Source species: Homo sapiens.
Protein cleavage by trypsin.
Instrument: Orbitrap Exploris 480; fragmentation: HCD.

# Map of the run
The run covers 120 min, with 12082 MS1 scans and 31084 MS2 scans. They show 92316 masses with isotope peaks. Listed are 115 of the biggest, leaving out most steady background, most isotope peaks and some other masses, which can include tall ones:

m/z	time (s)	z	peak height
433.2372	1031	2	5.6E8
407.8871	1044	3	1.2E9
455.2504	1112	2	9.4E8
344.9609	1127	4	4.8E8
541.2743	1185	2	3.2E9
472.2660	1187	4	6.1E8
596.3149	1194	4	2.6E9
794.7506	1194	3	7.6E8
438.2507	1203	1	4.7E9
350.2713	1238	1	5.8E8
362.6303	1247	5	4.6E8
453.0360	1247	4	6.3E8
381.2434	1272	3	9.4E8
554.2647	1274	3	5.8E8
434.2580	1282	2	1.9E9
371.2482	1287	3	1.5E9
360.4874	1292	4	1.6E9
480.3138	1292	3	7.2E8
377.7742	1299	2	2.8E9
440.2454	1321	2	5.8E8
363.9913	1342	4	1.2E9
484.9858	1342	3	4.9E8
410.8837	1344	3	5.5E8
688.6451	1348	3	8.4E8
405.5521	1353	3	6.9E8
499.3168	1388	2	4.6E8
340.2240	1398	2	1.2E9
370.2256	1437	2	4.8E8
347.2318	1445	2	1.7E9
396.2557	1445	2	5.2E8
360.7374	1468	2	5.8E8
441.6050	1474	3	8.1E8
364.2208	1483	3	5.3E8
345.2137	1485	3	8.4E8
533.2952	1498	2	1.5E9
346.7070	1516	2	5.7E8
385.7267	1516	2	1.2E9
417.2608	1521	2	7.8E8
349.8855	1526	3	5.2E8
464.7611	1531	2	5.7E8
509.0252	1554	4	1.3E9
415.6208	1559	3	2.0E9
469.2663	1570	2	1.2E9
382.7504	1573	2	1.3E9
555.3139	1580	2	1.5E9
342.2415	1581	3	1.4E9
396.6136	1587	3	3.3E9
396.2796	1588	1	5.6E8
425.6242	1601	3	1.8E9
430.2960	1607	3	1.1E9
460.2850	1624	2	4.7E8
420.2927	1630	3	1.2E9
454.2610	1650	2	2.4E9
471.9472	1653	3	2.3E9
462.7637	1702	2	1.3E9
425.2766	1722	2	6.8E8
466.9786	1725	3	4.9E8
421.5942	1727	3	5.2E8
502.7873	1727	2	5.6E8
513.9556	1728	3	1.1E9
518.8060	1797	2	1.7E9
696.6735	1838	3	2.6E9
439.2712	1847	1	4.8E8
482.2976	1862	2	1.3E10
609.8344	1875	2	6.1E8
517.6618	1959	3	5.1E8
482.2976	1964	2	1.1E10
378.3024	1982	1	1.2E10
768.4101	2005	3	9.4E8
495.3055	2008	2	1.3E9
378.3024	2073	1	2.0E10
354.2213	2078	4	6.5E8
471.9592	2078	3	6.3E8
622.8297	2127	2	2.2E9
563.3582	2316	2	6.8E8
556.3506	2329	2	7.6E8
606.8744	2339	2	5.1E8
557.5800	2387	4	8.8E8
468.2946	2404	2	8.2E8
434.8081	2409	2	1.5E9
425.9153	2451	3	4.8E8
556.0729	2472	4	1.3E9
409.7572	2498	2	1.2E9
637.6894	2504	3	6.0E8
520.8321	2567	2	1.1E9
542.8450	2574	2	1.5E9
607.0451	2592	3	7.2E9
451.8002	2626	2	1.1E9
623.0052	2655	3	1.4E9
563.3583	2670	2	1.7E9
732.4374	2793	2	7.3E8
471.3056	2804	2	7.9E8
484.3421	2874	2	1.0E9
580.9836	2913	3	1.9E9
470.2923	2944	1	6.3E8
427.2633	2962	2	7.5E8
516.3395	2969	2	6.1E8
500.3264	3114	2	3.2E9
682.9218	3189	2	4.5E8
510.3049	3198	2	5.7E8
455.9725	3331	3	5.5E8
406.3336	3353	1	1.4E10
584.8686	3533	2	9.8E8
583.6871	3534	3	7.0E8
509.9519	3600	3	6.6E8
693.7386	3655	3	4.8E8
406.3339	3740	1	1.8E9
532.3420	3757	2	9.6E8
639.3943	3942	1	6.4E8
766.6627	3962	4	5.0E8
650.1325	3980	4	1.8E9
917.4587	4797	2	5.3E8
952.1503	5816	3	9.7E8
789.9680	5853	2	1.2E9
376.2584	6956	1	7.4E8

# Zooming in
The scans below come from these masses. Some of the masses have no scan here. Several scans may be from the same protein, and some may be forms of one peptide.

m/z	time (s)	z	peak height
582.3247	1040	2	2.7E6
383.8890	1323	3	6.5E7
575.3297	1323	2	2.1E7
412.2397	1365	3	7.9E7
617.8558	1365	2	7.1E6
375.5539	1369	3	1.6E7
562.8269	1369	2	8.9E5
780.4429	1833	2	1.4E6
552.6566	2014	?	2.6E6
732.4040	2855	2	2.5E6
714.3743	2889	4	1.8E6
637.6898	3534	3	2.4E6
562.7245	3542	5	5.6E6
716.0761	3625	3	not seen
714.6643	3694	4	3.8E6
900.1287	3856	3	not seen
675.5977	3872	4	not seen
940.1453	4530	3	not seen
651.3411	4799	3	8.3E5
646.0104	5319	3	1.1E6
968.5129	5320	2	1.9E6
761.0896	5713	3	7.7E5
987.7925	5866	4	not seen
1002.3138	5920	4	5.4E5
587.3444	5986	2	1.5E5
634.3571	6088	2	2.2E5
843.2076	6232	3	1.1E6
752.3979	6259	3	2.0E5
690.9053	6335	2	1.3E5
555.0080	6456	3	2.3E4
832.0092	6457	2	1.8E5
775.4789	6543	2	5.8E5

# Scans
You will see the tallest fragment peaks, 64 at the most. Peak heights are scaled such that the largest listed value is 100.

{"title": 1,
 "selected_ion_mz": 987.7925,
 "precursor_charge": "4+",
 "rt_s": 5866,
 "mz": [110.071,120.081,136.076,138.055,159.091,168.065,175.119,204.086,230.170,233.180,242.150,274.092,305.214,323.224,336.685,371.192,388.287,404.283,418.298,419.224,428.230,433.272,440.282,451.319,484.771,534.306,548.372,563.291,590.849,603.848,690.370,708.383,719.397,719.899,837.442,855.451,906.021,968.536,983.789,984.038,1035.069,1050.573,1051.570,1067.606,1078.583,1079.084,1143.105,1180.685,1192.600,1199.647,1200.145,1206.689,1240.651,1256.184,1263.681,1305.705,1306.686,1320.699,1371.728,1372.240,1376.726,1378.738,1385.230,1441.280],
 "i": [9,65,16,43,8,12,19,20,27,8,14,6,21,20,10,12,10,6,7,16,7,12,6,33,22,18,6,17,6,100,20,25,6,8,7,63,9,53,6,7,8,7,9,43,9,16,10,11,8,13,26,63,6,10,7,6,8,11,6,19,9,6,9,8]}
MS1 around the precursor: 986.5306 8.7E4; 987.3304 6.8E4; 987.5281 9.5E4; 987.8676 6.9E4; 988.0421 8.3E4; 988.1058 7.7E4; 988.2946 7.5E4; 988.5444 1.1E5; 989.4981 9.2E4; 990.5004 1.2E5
Assignment: [TMTpro]-QSTSFLVLQEILESEEK[TMTpro]GDPNK[TMTpro]PSGFR - 99%
Protein: PDZ and LIM domain protein 1 (PDLIM1, O00151)
Assigned peaks: 120.081 is imm(F), 175.119 is y1, 242.150 is int(LQ), 305.214 is intact tag, 371.192 is int(LQE), 433.272 is b1, 563.291 is y5, 603.848 is y8++, 690.370 is y13+++, 708.383 is b4, 719.397 is y14+++, 837.442 is b5-H2O, 855.451 is b5, 906.021 is y11++, 968.536 is b6, 1035.069 is y13++, 1050.573 is b7-NH3, 1067.606 is b7, 1078.583 is y14++, 1079.084 is y14++ isotope, 1143.105 is y15++, 1180.685 is b8, 1199.647 is y16++, 1200.145 is y16++ isotope, 1206.689 is y8, 1256.184 is y17++, 1305.705 is b18-NH3++, 1320.699 is y18++, 1371.728 is b19++, 1372.240 is b19++ isotope, 1378.738 is y10, 1441.280 is y20++

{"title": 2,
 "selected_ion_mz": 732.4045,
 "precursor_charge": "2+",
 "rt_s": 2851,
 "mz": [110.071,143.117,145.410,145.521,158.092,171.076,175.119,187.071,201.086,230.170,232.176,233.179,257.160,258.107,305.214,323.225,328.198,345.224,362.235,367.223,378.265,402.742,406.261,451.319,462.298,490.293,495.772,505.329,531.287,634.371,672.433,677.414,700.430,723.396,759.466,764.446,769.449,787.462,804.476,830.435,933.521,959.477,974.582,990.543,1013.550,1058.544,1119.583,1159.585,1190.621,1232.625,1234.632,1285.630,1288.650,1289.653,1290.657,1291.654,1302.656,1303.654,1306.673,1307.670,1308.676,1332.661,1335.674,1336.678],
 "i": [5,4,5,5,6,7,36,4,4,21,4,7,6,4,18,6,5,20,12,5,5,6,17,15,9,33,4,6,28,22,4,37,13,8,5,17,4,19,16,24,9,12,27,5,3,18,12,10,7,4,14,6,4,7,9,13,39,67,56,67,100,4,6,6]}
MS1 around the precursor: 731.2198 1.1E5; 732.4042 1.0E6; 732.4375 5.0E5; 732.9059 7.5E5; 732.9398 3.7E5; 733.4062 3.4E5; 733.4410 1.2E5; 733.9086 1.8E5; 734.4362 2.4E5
Assignment: [TMTpro]-TVEVAEGEAVR - 99%
Protein: Protein LYRIC (MTDH, Q86UE4)
Assigned peaks: 158.092 is y1-NH3, 175.119 is y1, 257.160 is y2-NH3, 258.107 is int(AEG), 305.214 is intact tag, 328.198 is y3-NH3, 345.224 is y3, 378.265 is a1, 406.261 is b1, 505.329 is b2, 531.287 is y5, 634.371 is b3, 723.396 is p-H2O++, 804.476 is b5, 830.435 is y8, 933.521 is b6, 959.477 is y9, 990.543 is b7, 1058.544 is y10, 1119.583 is b8, 1190.621 is b9
Another precursor seems to contribute: [TMTpro]-GQPLSPEK[TMTpro]/2 at m/z 732.44, with 451.319 is y1, 490.293 is b2, 677.414 is y3, 700.430 is b4, 764.446 is y4, 787.462 is b5, 974.582 is y6, 1013.550 is b7

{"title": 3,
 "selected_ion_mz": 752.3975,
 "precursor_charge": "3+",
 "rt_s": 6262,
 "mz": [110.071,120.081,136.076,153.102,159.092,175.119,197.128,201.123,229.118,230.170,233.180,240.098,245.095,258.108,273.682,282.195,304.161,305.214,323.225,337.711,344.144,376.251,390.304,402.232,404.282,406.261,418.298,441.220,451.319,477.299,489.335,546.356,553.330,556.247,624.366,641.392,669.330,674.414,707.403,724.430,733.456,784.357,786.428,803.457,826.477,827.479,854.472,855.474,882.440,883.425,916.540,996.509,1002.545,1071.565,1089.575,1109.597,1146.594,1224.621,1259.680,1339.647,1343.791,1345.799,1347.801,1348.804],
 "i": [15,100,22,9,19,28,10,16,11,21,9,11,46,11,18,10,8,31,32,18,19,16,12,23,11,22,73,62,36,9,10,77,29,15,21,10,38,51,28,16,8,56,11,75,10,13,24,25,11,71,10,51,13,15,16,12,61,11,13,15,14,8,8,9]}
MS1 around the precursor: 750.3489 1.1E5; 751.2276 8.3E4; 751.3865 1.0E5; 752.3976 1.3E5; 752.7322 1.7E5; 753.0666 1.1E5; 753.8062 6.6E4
Assignment: [TMTpro]-LQQELDDLLVDLDHQ[Deamidated]R - 99%
Protein: Myosin-9 (MYH9, P35579)
Assigned peaks: 110.071 is imm(H), 175.119 is y1, 201.123 is int(LD-CO), 229.118 is int(LD), 240.098 is int(QE-H2O), 258.108 is int(QE), 304.161 is y2, 305.214 is intact tag, 344.144 is int(LDD), 390.304 is a1, 418.298 is b1, 441.220 is y3, 546.356 is b2, 556.247 is y4, 669.330 is y5, 674.414 is b3, 784.357 is y6, 786.428 is b4-NH3, 803.457 is b4, 883.425 is y7, 916.540 is b5, 996.509 is y8, 1109.597 is y9, 1146.594 is b7, 1224.621 is y10, 1259.680 is b8, 1339.647 is y11

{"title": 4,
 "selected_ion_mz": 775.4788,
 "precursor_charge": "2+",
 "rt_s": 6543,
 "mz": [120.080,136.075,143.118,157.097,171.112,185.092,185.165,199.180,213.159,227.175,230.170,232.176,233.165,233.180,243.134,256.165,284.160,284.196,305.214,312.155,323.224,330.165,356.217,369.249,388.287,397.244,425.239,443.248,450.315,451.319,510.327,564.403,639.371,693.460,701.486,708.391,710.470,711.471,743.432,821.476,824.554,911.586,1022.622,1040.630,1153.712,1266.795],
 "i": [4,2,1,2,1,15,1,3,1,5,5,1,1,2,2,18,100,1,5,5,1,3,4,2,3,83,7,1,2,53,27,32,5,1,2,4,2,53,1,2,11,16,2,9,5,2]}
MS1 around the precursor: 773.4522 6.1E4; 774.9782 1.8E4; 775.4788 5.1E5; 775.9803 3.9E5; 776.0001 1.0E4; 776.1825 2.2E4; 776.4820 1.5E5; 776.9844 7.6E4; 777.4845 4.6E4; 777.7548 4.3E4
Assignment: [Acetyl]-AAVILESIFLK[TMTpro] - 99%
Protein: Tyrosine-protein kinase BTK (BTK, Q06187)
Assigned peaks: 120.080 is imm(F), 143.118 is int(AV-CO), 157.097 is a2, 171.112 is int(AV), 185.092 is b2, 185.165 is int(VI-CO), 199.180 is int(IL-CO), 213.159 is int(VI), 227.175 is int(IL), 243.134 is int(LE), 256.165 is a3, 284.160 is b3, 284.196 is int(AVI), 305.214 is intact tag, 312.155 is int(LES-H2O), 330.165 is int(LES), 356.217 is int(ILE), 369.249 is a4, 397.244 is b4, 443.248 is int(ILES), 451.319 is y1, 510.327 is b5, 564.403 is y2, 639.371 is b6, 693.460 is y3-H2O, 708.391 is b7-H2O, 711.471 is y3, 821.476 is b8-H2O, 824.554 is y4, 911.586 is y5, 1022.622 is y6-H2O, 1040.630 is y6, 1153.712 is y7, 1266.795 is y8

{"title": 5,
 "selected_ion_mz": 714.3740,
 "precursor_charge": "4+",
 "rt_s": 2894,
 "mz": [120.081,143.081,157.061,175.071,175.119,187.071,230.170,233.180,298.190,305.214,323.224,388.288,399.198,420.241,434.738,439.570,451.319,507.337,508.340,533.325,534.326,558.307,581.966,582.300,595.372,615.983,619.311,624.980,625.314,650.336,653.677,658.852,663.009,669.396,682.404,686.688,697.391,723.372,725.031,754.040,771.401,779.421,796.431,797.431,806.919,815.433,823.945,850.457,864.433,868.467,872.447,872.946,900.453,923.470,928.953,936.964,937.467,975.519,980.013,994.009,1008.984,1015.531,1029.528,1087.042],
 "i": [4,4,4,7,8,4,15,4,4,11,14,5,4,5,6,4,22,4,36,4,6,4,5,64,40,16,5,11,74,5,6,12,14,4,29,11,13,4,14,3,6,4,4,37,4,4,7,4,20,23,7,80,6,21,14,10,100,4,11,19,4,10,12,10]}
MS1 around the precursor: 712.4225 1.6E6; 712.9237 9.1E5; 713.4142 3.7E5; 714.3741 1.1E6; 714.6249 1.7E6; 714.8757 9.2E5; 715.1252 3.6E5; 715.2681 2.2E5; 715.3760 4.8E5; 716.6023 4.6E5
Assignment: [TMTpro]-RQAQQERDELADEIAN[Deamidated]SSGK[TMTpro] - 99%
Protein: Myosin-9 (MYH9, P35579)
Assigned peaks: 157.061 is int(SS-H2O), 175.071 is int(SS), 187.071 is int(AD), 298.190 is y3++, 305.214 is intact tag, 434.738 is y6++, 439.570 is b8+++, 451.319 is y1, 508.340 is y2, 582.300 is b12+++, 595.372 is y3, 625.314 is b13+++, 650.336 is b8-NH3++, 658.852 is b8++, 663.009 is b14+++, 682.404 is y4, 686.688 is b15+++, 723.372 is b9++, 725.031 is b16+++, 754.040 is b17+++, 771.401 is b10-NH3++, 779.421 is y5-H2O, 797.431 is y5, 806.919 is b11-NH3++, 815.433 is b11++, 850.457 is y6-H2O, 864.433 is b12-NH3++, 868.467 is y6, 872.946 is b12++, 928.953 is b13-NH3++, 937.467 is b13++, 994.009 is b14++, 1029.528 is b15++, 1087.042 is b16++

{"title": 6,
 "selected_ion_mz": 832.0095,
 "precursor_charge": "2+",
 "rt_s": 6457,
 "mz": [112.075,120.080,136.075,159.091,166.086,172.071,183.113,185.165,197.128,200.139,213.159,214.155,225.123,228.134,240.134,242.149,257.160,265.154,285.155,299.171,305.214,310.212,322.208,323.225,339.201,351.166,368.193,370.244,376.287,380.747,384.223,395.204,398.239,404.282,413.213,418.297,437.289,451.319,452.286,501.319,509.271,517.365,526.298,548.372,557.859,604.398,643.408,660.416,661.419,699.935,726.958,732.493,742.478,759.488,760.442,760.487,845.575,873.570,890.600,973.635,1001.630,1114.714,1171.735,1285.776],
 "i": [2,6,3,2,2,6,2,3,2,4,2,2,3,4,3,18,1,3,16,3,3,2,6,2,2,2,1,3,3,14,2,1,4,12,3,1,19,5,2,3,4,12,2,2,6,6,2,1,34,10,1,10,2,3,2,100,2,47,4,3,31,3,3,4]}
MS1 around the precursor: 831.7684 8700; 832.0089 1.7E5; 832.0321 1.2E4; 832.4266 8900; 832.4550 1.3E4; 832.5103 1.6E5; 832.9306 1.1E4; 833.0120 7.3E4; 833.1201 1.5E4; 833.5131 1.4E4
Assignment: [TMTpro]-VISGVLQLGNIVF - 99%
Protein: Myosin-9 (MYH9, P35579)
Assigned peaks: 120.080 is imm(F), 166.086 is y1, 172.071 is int(GN), 185.165 is int(VL-CO), 200.139 is int(NI-CO), 213.159 is int(VL), 214.155 is int(LQ-CO), 228.134 is int(NI), 242.149 is int(LQ), 265.154 is y2, 285.155 is int(LGN), 299.171 is int(QLG), 305.214 is intact tag, 376.287 is a1, 384.223 is int(GNIV), 398.239 is int(GVLQ), 404.282 is b1, 413.213 is int(QLGN), 517.365 is b2, 604.398 is b3, 643.408 is b4-H2O, 661.419 is b4, 732.493 is a5, 742.478 is b5-H2O, 760.487 is b5, 845.575 is a6, 873.570 is b6, 973.635 is a7, 1001.630 is b7, 1114.714 is b8, 1171.735 is b9, 1285.776 is b10

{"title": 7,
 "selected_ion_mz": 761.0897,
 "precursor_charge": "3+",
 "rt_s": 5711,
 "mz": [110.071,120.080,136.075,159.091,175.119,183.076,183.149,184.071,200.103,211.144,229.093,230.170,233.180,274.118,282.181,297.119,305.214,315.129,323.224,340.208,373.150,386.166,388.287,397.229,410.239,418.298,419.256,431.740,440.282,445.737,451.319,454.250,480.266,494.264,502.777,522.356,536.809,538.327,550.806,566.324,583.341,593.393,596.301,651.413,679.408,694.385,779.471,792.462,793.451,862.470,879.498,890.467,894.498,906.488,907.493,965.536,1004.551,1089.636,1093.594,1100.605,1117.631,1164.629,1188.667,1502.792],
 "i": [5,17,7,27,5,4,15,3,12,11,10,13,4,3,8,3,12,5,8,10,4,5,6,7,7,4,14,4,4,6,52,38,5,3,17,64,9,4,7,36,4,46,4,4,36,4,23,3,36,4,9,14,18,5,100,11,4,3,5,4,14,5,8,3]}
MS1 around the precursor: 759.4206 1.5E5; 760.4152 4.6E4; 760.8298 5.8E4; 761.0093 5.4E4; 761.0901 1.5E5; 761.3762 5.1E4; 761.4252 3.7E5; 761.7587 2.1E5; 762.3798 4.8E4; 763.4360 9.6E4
Assignment: [TMTpro]-NFINNPLAQADWAAK[TMTpro] - 99%
Protein: Myosin-9 (MYH9, P35579)
Assigned peaks: 120.080 is imm(F), 159.091 is imm(W), 183.149 is int(PL-CO), 200.103 is int(AQ), 211.144 is int(PL), 229.093 is int(NN), 282.181 is int(PLA), 305.214 is intact tag, 315.129 is int(QAD), 373.150 is int(ADW), 386.166 is int(AQAD), 410.239 is int(PLAQ), 419.256 is b1, 451.319 is y1, 522.356 is y2, 538.327 is a2, 566.324 is b2, 593.393 is y3, 596.301 is int(PLAQAD), 651.413 is a3, 679.408 is b3, 779.471 is y4, 793.451 is b4, 879.498 is a5, 890.467 is b5-NH3, 894.498 is y5, 907.493 is b5, 965.536 is y6, 1004.551 is b6, 1089.636 is a7, 1093.594 is y7, 1100.605 is b7-NH3, 1117.631 is b7, 1164.629 is y8, 1188.667 is b8, 1502.792 is b11

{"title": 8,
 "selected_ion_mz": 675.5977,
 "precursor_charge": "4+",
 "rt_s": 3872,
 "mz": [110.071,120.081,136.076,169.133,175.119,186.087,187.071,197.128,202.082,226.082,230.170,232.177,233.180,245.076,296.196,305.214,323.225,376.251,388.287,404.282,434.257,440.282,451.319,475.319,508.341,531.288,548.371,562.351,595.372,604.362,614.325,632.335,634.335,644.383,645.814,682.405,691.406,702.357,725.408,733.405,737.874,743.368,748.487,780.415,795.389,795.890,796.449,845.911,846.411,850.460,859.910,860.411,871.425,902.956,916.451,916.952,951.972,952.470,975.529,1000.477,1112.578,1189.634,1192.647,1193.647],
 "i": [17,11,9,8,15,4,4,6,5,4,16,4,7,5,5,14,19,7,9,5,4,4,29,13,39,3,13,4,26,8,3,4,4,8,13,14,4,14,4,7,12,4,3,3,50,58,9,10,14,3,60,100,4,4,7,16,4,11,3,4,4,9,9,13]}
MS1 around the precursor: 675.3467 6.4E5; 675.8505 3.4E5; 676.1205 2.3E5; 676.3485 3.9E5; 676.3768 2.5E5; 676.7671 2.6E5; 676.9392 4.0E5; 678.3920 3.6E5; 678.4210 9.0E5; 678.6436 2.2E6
Assignment: [TMTpro]-Q[Deamidated]AQQERDELADEIANSSGK[TMTpro] selected as M+1 - 90%
Protein: Myosin-9 (MYH9, P35579)
Assigned peaks: 305.214 is intact tag, 434.257 is b1, 451.319 is y1, 508.341 is y2, 595.372 is y3, 645.814 is b8++, 682.405 is y4, 702.357 is b9++, 737.874 is b10++, 795.389 is b11++, 795.890 is b11++ isotope, 796.449 is y5, 850.460 is y6-NH3, 859.910 is b12++, 860.411 is b12++ isotope, 916.451 is b13++, 916.952 is b13++ isotope, 951.972 is b14++, 952.470 is b14++ isotope, 1000.477 is b15-NH3++

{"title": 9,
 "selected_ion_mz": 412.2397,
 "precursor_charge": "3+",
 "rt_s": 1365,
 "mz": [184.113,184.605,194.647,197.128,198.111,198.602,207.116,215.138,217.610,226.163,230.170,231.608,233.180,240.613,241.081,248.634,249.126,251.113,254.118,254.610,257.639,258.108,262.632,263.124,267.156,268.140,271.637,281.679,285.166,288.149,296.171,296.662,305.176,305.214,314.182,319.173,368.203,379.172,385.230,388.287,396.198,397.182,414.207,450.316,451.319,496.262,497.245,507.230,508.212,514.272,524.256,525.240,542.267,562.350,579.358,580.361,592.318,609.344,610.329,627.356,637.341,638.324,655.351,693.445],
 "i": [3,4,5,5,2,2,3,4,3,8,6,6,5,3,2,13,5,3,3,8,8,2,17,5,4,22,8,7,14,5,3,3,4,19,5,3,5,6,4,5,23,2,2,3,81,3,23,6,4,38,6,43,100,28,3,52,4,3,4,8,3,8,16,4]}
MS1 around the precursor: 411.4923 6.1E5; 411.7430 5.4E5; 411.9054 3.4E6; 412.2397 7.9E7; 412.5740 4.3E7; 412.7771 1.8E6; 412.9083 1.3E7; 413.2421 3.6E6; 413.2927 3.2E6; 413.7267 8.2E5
Assignment: QRQELEK[TMTpro] - 98%
Protein: Myosin-9 (MYH9, P35579)
Assigned peaks: 198.111 is b3-H2O++, 198.602 is b3-NH3++, 207.116 is b3++, 226.163 is y1++, 258.108 is int(QE), 262.632 is b4-H2O++, 263.124 is b4-NH3++, 267.156 is b2-H2O, 268.140 is b2-NH3, 271.637 is b4++, 281.679 is y2-H2O++, 285.166 is b2, 305.214 is intact tag, 319.173 is b5-H2O++, 385.230 is a3, 396.198 is b3-NH3, 414.207 is int(RQE), 451.319 is y1, 514.272 is a4, 524.256 is b4-H2O, 525.240 is b4-NH3, 542.267 is b4, 562.350 is y2-H2O, 580.361 is y2, 627.356 is a5, 637.341 is b5-H2O, 638.324 is b5-NH3, 655.351 is b5, 693.445 is y3

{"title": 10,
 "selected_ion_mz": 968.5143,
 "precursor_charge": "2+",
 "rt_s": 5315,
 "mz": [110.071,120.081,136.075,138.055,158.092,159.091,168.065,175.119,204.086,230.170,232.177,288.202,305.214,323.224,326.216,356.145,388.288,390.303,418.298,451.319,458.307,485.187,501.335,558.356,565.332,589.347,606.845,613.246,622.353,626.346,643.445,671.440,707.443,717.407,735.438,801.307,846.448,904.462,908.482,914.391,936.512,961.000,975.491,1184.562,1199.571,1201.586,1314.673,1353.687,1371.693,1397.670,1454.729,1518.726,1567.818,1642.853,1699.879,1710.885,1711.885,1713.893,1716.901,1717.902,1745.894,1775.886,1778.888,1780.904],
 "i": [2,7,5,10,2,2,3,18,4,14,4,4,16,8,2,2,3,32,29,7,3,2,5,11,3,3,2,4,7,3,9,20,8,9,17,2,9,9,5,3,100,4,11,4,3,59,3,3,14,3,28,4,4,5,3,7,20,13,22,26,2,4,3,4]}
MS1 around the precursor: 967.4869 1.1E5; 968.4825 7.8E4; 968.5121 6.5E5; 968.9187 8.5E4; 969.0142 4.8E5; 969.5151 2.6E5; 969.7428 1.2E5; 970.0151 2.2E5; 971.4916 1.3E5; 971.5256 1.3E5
Assignment: [TMTpro]-IM[Oxidation]GIPEEEQMGLLR - 99%
Protein: Myosin-9 (MYH9, P35579)
Assigned peaks: 158.092 is y1-NH3, 175.119 is y1, 288.202 is y2, 305.214 is intact tag, 356.145 is int(PEE), 390.303 is a1, 418.298 is b1, 458.307 is y4, 485.187 is int(PEEE), 501.335 is b2-CH4SO, 558.356 is b3-CH4SO, 565.332 is b2, 589.347 is y5, 613.246 is int(PEEEQ), 622.353 is b3, 671.440 is b4-CH4SO, 707.443 is a4, 717.407 is y6, 735.438 is b4, 846.448 is y7, 936.512 is p-CH4SO++, 975.491 is y8, 1184.562 is y10-NH3, 1201.586 is y10, 1314.673 is y11, 1353.687 is y12-H2O, 1371.693 is y12, 1454.729 is y13-CH4SO, 1518.726 is y13

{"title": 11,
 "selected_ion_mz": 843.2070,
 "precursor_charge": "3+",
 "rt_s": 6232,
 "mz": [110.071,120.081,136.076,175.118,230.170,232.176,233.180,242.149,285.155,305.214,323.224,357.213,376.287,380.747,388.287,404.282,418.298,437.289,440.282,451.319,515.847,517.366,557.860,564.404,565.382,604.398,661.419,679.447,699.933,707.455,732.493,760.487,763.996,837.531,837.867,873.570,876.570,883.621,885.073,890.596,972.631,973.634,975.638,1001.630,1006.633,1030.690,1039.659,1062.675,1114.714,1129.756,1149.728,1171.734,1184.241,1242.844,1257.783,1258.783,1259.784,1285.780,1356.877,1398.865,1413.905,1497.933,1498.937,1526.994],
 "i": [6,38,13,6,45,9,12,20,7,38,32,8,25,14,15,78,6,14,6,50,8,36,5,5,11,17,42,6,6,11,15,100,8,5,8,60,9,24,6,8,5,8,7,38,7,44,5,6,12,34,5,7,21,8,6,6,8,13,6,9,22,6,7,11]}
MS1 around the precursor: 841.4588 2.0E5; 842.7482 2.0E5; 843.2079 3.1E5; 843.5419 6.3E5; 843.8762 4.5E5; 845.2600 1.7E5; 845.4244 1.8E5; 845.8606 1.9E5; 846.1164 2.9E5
Compared with scan 6, the neutral mass is about 864.59 Da heavier. Recurring here: that scan's b3, b4, b5, b6, b7, b8, b9 and b10. Moved by the same mass: scan 6's y1 to 1030.690 (y3 here), y2 to 1129.756 (y4 here).
Assignment: [TMTpro]-VISGVLQLGNIVFK[TMTpro]K[TMTpro] - 99%
Protein: Myosin-9 (MYH9, P35579)
Assigned peaks: 120.081 is imm(F), 242.149 is int(LQ), 285.155 is int(LGN), 305.214 is intact tag, 357.213 is int(ISGV), 376.287 is a1, 404.282 is b1, 451.319 is y1, 515.847 is y3++, 517.366 is b2, 565.382 is y4++, 604.398 is b3, 661.419 is b4, 679.447 is int(VFK[TMTpro]), 707.455 is y7++, 732.493 is a5, 760.487 is b5, 763.996 is y8++, 837.531 is p-NH3+++, 837.867 is p-NH3+++ isotope, 873.570 is b6, 883.621 is y2, 973.634 is a7, 1001.630 is b7, 1030.690 is y3, 1062.675 is y14++, 1114.714 is b8, 1129.756 is y4, 1171.734 is b9, 1242.844 is y5, 1257.783 is a10, 1258.783 is a10 isotope, 1259.784 is a10 2nd isotope, 1285.780 is b10, 1356.877 is y6, 1398.865 is b11, 1413.905 is y7, 1497.933 is b12, 1498.937 is b12 isotope, 1526.994 is y8

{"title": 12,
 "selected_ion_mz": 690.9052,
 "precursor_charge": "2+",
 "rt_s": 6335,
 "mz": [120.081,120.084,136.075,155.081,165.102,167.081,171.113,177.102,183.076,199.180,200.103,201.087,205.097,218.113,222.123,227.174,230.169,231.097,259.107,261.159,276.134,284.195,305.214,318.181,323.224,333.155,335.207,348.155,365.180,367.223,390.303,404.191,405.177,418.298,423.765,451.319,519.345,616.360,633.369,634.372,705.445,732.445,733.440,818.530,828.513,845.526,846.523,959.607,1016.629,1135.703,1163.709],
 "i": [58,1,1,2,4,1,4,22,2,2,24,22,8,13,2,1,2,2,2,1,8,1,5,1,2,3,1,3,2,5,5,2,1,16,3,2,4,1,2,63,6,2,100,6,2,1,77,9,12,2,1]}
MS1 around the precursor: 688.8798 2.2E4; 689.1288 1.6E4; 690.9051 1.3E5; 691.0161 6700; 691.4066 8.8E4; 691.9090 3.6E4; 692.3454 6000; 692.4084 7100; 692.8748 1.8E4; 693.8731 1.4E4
Assignment: [TMTpro]-ITDVIIGFQA - 99%
Protein: Myosin-9 (MYH9, P35579)
Assigned peaks: 120.081 is imm(F), 171.113 is int(IG), 177.102 is int(GF-CO), 199.180 is int(II-CO), 200.103 is y2-H2O, 201.087 is y2-NH3, 205.097 is int(GF), 218.113 is y2, 227.174 is int(II), 276.134 is int(FQ), 284.195 is int(IIG), 305.214 is intact tag, 318.181 is int(IGF), 333.155 is int(GFQ), 348.155 is y3-NH3, 365.180 is y3, 390.303 is a1, 404.191 is y4-H2O, 405.177 is y4-NH3, 418.298 is b1, 519.345 is b2, 616.360 is b3-H2O, 634.372 is b3, 705.445 is a4, 733.440 is b4, 818.530 is a5, 828.513 is b5-H2O, 846.523 is b5, 959.607 is b6, 1016.629 is b7

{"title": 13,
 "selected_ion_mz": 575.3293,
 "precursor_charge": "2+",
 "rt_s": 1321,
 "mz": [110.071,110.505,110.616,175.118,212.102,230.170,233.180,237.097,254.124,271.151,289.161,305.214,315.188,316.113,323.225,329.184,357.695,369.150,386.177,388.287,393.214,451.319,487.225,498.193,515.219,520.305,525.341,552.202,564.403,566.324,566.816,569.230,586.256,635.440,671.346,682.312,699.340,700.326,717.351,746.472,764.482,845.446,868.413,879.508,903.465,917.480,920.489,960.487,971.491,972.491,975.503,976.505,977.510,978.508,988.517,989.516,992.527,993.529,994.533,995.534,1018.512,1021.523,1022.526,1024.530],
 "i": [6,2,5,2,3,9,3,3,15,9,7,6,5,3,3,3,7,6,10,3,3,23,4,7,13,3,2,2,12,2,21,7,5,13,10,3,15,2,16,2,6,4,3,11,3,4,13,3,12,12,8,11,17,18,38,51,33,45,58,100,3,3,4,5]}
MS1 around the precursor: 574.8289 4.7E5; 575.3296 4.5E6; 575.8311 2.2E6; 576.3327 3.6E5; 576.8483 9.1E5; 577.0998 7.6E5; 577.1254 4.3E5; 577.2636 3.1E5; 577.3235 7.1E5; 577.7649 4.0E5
Assignment: NRDEAIK[TMTpro] - 99%
Protein: Myosin-9 (MYH9, P35579)
Assigned peaks: 254.124 is b2-NH3, 271.151 is b2, 305.214 is intact tag, 316.113 is int(DEA), 369.150 is b3-NH3, 386.177 is b3, 451.319 is y1, 487.225 is a4, 498.193 is b4-NH3, 515.219 is b4, 564.403 is y2, 566.324 is p-H2O++, 566.816 is p-NH3++, 569.230 is b5-NH3, 586.256 is b5, 635.440 is y3, 671.346 is a6, 682.312 is b6-NH3, 699.340 is b6, 746.472 is y4-H2O, 764.482 is y4, 879.508 is y5

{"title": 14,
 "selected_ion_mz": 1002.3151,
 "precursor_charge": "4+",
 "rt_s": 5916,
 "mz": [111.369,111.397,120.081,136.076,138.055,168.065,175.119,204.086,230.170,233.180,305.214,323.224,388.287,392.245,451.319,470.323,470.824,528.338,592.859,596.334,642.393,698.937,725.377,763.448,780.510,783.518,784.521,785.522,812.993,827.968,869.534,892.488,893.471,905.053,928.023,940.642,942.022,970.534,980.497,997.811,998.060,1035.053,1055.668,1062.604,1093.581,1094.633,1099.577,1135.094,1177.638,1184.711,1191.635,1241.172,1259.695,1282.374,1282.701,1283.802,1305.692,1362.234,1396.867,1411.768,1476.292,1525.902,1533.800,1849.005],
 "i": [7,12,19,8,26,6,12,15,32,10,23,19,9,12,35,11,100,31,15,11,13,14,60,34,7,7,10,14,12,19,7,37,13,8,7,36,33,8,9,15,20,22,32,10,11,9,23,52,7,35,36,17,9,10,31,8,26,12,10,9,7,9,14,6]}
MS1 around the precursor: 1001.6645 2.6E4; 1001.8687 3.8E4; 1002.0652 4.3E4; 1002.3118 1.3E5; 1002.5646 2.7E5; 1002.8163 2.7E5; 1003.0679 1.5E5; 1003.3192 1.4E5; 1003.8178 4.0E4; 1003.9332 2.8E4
Assignment: [TMTpro]-SGFEPASLK[TMTpro]EEVGEEAIVELVEN[Deamidated]GK[TMTpro]K[TMTpro] - 99%
Protein: Myosin-9 (MYH9, P35579)
Assigned peaks: 120.081 is imm(F), 305.214 is intact tag, 392.245 is b1, 451.319 is y1, 470.824 is y3++, 528.338 is y4++, 592.859 is y5++, 596.334 is b3, 642.393 is y6++, 698.937 is y7++, 725.377 is b4, 763.448 is b9++, 812.993 is y9++, 827.968 is b10++, 869.534 is y10++, 892.488 is b11++, 893.471 is b6, 905.053 is y11++, 940.642 is y3, 942.022 is b12++, 970.534 is b13++, 980.497 is b7, 997.811 is p-H2O++++, 998.060 is p-NH3++++, 1035.053 is b14++, 1055.668 is y4, 1062.604 is y14++, 1093.581 is b8, 1094.633 is y22+++, 1099.577 is b15++, 1135.094 is b16++, 1184.711 is y5, 1191.635 is b17++, 1241.172 is b18++, 1305.692 is b19++, 1362.234 is b20++, 1396.867 is y7, 1411.768 is b21++, 1476.292 is b22++, 1533.800 is b23++

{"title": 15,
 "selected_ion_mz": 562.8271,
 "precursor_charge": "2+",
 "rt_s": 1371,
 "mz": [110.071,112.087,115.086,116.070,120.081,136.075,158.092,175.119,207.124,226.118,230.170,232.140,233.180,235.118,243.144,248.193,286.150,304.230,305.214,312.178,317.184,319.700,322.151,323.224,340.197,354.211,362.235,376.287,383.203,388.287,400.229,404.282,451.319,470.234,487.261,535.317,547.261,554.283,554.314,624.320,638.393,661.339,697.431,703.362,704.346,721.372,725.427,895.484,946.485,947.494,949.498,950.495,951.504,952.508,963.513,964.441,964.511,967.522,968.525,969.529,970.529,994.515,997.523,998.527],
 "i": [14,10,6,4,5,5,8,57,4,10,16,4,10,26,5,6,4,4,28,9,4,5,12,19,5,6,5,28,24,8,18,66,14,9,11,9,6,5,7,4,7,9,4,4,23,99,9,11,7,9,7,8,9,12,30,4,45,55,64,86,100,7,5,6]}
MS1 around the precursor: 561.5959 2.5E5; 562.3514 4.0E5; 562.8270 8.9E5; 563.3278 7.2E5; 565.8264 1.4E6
Assignment: [TMTpro]-VPHSPQR - 98%
Protein: 3-hydroxyanthranilate 3,4-dioxygenase (HAAO, P46952)
Assigned peaks: 110.071 is imm(H), 112.087 is imm(R-NH3), 158.092 is y1-NH3, 175.119 is y1, 286.150 is y2-NH3, 305.214 is intact tag, 322.151 is int(PHS), 354.211 is b4-H2O++, 376.287 is a1, 383.203 is y3-NH3, 400.229 is y3, 404.282 is b1, 470.234 is y4-NH3, 487.261 is y4, 547.261 is int(PHSPQ), 554.314 is p-NH3++, 624.320 is y5, 638.393 is b3, 697.431 is a4, 703.362 is y6-H2O, 704.346 is y6-NH3, 721.372 is y6, 725.427 is b4

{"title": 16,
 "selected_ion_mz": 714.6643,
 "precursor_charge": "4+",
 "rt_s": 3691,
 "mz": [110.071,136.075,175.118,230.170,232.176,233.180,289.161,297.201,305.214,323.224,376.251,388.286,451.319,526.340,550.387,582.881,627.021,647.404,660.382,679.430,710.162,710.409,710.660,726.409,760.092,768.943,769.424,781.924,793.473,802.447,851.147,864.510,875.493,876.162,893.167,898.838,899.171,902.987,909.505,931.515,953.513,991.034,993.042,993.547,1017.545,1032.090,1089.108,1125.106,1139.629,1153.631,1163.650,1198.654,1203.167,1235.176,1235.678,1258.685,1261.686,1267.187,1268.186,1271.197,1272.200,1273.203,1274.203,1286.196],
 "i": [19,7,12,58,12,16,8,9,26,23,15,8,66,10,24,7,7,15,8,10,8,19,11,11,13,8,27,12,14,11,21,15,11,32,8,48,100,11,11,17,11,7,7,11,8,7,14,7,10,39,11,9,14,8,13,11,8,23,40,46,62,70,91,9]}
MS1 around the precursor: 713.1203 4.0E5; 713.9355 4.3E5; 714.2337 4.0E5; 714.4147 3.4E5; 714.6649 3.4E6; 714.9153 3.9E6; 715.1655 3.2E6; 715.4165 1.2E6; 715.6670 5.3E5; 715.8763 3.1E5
Assignment: none found

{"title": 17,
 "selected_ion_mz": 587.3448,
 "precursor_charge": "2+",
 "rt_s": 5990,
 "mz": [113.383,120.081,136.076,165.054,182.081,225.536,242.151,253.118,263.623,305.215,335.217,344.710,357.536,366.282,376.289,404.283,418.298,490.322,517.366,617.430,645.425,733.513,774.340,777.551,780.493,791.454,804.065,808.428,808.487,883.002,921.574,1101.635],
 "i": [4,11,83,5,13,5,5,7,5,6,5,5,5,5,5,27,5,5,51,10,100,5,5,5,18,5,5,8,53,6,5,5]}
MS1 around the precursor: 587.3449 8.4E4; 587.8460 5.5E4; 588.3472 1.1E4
Assignment: [TMTpro]-VIQYLAY - 99%
Protein: Myosin-9 (MYH9, P35579)
Assigned peaks: 136.076 is imm(Y), 182.081 is y1, 242.151 is int(IQ), 253.118 is y2, 305.215 is intact tag, 376.289 is a1, 404.283 is b1, 517.366 is b2, 617.430 is a3, 645.425 is b3, 780.493 is a4, 791.454 is b4-NH3, 808.487 is b4, 921.574 is b5

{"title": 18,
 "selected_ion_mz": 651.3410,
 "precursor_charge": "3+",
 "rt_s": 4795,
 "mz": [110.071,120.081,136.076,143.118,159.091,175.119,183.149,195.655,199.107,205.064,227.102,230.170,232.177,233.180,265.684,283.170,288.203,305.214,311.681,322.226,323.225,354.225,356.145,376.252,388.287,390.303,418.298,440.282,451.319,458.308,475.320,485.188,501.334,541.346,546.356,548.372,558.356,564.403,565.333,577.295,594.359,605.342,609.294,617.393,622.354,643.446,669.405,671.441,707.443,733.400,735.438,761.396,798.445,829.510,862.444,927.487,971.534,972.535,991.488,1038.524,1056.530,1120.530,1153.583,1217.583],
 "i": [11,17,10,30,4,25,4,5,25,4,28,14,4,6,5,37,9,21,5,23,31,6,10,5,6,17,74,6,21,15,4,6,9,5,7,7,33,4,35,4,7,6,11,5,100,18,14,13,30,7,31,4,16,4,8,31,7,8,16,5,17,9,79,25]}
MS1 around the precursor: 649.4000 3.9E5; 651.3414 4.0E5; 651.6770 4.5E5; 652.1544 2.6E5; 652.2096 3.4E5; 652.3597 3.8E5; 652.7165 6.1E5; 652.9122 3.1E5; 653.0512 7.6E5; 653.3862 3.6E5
Against scan 10, this peptide measures about 15.99 Da heavier. The peaks in common include that scan's b1, b2, b3, b4, y1, y2 and y4. Shifted by that mass: scan 10's y5 to 605.342, y6 to 733.400, y7 to 862.444, y8 to 991.488, y10 to 1217.583.
Assignment: [TMTpro]-IM[Oxidation]GIPEEEQM[Oxidation]GLLR - 99%
Protein: Myosin-9 (MYH9, P35579)
Assigned peaks: 175.119 is y1, 288.203 is y2, 305.214 is intact tag, 356.145 is int(PEE), 390.303 is a1, 418.298 is b1, 458.308 is y4, 485.188 is int(PEEE), 501.334 is b2-CH4SO, 541.346 is y5-CH4SO, 558.356 is b3-CH4SO, 565.333 is b2, 577.295 is y10-CH4SO++, 594.359 is a3, 605.342 is y5, 609.294 is y10++, 622.354 is b3, 669.405 is y6-CH4SO, 671.441 is b4-CH4SO, 707.443 is a4, 733.400 is y6, 735.438 is b4, 798.445 is y7-CH4SO, 862.444 is y7, 927.487 is y8-CH4SO, 991.488 is y8, 1056.530 is y9-CH4SO, 1120.530 is y9, 1153.583 is y10-CH4SO, 1217.583 is y10

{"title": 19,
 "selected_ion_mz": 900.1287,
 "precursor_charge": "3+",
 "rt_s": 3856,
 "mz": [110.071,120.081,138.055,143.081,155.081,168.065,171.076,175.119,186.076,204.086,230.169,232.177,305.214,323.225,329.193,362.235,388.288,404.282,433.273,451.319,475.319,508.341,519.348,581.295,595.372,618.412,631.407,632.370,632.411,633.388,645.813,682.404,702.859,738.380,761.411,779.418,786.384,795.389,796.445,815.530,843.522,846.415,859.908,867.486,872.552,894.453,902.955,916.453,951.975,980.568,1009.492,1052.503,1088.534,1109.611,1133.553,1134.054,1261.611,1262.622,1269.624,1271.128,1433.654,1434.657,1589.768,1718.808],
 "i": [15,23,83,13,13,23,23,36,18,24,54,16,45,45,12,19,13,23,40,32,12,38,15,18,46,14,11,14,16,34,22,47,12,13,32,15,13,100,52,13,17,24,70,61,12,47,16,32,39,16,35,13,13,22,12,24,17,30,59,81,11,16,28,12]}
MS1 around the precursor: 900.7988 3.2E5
Against scan 5, this peptide measures about 156.10 Da lighter. Recurring here: that scan's y1, y2, y3 and y4.
Assignment: [TMTpro]-QAQQ[Deamidated]ERDELADEIANSSGK[TMTpro] - 95%
Protein: Myosin-9 (MYH9, P35579)
Assigned peaks: 305.214 is intact tag, 433.273 is b1, 451.319 is y1, 508.341 is y2, 581.295 is b7++, 595.372 is y3, 632.370 is b3, 645.813 is b8++, 682.404 is y4, 761.411 is b4, 779.418 is y5-NH3, 786.384 is b11-H2O++, 795.389 is b11++, 796.445 is y5, 859.908 is b12++, 867.486 is y6, 894.453 is p-NH3+++, 916.453 is b13++, 951.975 is b14++, 980.568 is y7, 1052.503 is b16++, 1109.611 is y8, 1133.553 is y18++, 1134.054 is y18++ isotope, 1589.768 is b11, 1718.808 is b12

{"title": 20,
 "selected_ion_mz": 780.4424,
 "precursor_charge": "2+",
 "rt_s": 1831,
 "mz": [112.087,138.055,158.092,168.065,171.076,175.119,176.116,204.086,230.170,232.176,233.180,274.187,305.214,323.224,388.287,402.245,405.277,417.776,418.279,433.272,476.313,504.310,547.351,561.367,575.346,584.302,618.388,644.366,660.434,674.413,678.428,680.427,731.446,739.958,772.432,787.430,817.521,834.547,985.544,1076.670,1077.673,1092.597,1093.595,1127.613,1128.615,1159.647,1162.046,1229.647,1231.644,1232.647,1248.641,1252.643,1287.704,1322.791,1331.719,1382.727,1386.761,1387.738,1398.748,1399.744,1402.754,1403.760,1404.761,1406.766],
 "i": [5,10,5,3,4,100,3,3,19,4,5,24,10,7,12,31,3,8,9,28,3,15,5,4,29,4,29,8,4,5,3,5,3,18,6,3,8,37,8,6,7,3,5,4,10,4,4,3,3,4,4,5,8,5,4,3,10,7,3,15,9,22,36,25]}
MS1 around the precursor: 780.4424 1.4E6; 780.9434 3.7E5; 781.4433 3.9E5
Assignment: [TMTpro]-QAAC[Trioxidation]K[TMTpro]QVR - 90%
Protein: Myosin-9 (MYH9, P35579)
Assigned peaks: 112.087 is imm(R-NH3), 158.092 is y1-NH3, 175.119 is y1, 274.187 is y2, 305.214 is intact tag, 402.245 is y3, 405.277 is a1, 417.776 is y4++, 418.279 is y4++ isotope, 433.272 is b1, 476.313 is a2, 504.310 is b2, 547.351 is a3, 561.367 is int(K[TMTpro]Q), 575.346 is b3, 584.302 is int(C[Trioxidation]K[TMTpro]), 660.434 is int(K[TMTpro]QV), 817.521 is y4-NH3, 834.547 is y4, 985.544 is y5, 1127.613 is y7

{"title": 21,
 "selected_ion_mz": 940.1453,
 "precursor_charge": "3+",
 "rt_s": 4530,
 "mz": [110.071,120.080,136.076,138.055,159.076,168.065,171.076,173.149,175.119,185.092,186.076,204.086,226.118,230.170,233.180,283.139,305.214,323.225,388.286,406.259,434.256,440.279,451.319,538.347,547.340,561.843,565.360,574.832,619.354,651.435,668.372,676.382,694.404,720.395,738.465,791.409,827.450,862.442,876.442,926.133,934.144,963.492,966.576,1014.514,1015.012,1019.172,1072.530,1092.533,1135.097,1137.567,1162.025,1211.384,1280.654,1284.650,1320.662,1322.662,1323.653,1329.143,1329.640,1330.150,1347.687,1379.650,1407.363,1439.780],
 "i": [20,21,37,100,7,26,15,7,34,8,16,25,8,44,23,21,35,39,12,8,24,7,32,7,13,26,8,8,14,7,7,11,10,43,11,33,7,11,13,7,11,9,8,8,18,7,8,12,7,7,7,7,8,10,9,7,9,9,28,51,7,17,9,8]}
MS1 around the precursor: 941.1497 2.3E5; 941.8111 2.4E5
Assignment: [TMTpro]-ELEDATETADAMN[Deamidated]REVSSLK[TMTpro] - 98%
Protein: Myosin-9 (MYH9, P35579)
Assigned peaks: 305.214 is intact tag, 406.259 is a1, 434.256 is b1, 451.319 is y1, 547.340 is b2, 561.843 is y7++, 619.354 is y8++, 651.435 is y3, 676.382 is b3, 720.395 is y10++, 738.465 is y4, 791.409 is b4, 862.442 is b5, 934.144 is p-H2O+++, 963.492 is b6, 966.576 is y6, 1014.514 is y16++, 1015.012 is y16++ isotope, 1092.533 is b7, 1379.650 is b10, 1439.780 is y10

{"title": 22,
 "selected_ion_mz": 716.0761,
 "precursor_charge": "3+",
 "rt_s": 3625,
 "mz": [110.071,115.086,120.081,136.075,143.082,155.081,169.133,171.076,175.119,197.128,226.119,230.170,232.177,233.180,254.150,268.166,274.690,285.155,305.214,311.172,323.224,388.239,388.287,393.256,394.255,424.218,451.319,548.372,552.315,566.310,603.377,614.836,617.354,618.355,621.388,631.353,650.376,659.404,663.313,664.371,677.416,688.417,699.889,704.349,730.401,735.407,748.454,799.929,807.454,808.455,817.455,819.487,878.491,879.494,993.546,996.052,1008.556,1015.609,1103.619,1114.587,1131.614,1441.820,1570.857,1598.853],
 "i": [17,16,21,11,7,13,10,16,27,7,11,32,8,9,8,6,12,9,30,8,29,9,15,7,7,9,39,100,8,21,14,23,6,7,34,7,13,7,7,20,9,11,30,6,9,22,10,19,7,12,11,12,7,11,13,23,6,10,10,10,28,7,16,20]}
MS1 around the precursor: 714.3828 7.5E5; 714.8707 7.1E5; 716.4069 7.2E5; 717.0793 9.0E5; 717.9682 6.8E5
Assignment: [TMTpro]-MLREPAEPVAAEPK[TMTpro] - 99%
Protein: PDZ and LIM domain protein 4 (PDLIM4, P50479)
Assigned peaks: 115.086 is int(AA-CO), 143.082 is int(AA), 169.133 is int(PV-CO), 197.128 is int(PV), 268.166 is int(PVA), 274.690 is y2++, 305.214 is intact tag, 451.319 is y1, 548.372 is y2, 566.310 is b7++, 614.836 is b8++, 659.404 is y3-H2O, 664.371 is b9++, 677.416 is y3, 688.417 is b3-NH3, 699.889 is b10++, 735.407 is b11++, 748.454 is y4, 799.929 is b12++, 817.455 is b4-NH3, 819.487 is y5, 1015.609 is y7, 1103.619 is a7, 1114.587 is b7-NH3, 1131.614 is b7, 1570.857 is a12, 1598.853 is b12

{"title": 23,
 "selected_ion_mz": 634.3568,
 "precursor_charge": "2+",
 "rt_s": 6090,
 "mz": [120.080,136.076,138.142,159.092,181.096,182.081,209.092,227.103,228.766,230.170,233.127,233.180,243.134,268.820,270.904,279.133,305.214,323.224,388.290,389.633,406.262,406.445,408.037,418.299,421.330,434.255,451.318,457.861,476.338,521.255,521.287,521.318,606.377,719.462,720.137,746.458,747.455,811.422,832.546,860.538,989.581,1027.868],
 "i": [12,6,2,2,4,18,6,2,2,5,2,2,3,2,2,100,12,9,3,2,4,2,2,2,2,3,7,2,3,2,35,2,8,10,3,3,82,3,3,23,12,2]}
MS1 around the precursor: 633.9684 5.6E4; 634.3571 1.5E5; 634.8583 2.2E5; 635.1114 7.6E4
Assignment: [TMTpro]-TDLLLEPY - 98%
Protein: Myosin-9 (MYH9, P35579)
Assigned peaks: 136.076 is imm(Y), 182.081 is y1, 209.092 is int(EP-H2O), 227.103 is int(EP), 243.134 is int(LE), 279.133 is y2, 305.214 is intact tag, 406.262 is b1, 521.255 is y4, 521.287 is b2, 606.377 is a3, 719.462 is a4, 747.455 is b4, 832.546 is a5, 860.538 is b5, 989.581 is b6

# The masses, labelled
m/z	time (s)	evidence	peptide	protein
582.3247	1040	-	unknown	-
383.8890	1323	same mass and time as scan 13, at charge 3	NRDEAIK[TMTpro]	MYH9
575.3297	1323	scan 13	NRDEAIK[TMTpro]	MYH9
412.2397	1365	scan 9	QRQELEK[TMTpro]	MYH9
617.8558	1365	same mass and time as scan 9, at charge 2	QRQELEK[TMTpro]	MYH9
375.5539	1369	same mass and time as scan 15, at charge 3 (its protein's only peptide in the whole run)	[TMTpro]-VPHSPQR	HAAO (rests on one peptide)
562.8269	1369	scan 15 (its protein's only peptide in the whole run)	[TMTpro]-VPHSPQR	HAAO (rests on one peptide)
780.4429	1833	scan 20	[TMTpro]-QAAC[Trioxidation]K[TMTpro]QVR	MYH9
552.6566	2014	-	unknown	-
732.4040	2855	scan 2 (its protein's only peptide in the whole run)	[TMTpro]-TVEVAEGEAVR	MTDH (rests on one peptide)
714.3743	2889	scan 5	[TMTpro]-RQAQQERDELADEIAN[Deamidated]SSGK[TMTpro]	MYH9
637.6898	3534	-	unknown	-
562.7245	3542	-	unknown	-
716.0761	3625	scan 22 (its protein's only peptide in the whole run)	[TMTpro]-MLREPAEPVAAEPK[TMTpro]	PDLIM4 (rests on one peptide)
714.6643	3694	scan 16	unknown	-
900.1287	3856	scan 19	[TMTpro]-QAQQ[Deamidated]ERDELADEIANSSGK[TMTpro]	MYH9
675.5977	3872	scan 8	[TMTpro]-Q[Deamidated]AQQERDELADEIANSSGK[TMTpro] selected as M+1	MYH9
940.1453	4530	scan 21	[TMTpro]-ELEDATETADAMN[Deamidated]REVSSLK[TMTpro]	MYH9
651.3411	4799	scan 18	[TMTpro]-IM[Oxidation]GIPEEEQM[Oxidation]GLLR	MYH9
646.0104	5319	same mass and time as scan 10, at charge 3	[TMTpro]-IM[Oxidation]GIPEEEQMGLLR	MYH9
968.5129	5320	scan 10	[TMTpro]-IM[Oxidation]GIPEEEQMGLLR	MYH9
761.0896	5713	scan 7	[TMTpro]-NFINNPLAQADWAAK[TMTpro]	MYH9
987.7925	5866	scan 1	[TMTpro]-QSTSFLVLQEILESEEK[TMTpro]GDPNK[TMTpro]PSGFR	PDLIM1
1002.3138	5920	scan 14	[TMTpro]-SGFEPASLK[TMTpro]EEVGEEAIVELVEN[Deamidated]GK[TMTpro]K[TMTpro]	MYH9
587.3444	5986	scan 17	[TMTpro]-VIQYLAY	MYH9
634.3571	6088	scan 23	[TMTpro]-TDLLLEPY	MYH9
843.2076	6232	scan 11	[TMTpro]-VISGVLQLGNIVFK[TMTpro]K[TMTpro]	MYH9
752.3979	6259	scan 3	[TMTpro]-LQQELDDLLVDLDHQ[Deamidated]R	MYH9
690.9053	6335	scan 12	[TMTpro]-ITDVIIGFQA	MYH9
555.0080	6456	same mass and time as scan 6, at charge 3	[TMTpro]-VISGVLQLGNIVF	MYH9
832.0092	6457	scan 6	[TMTpro]-VISGVLQLGNIVF	MYH9
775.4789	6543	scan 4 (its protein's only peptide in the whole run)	[Acetyl]-AAVILESIFLK[TMTpro]	BTK (rests on one peptide)

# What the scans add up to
- Scans 3, 5, 6, 7, 8, 9, 10, 11, 12, 13, 14, 17, 18, 19, 20, 21 and 23: 15 peptides of Myosin-9 (MYH9, P35579). These scans cover residues 15-29, 39-64, 187-193, 290-297, 328-356, 779-788, 1042-1048, 1418-1433, 1632-1638, 1697-1716, 1831-1838 and 1899-1918 of its 1960 residues.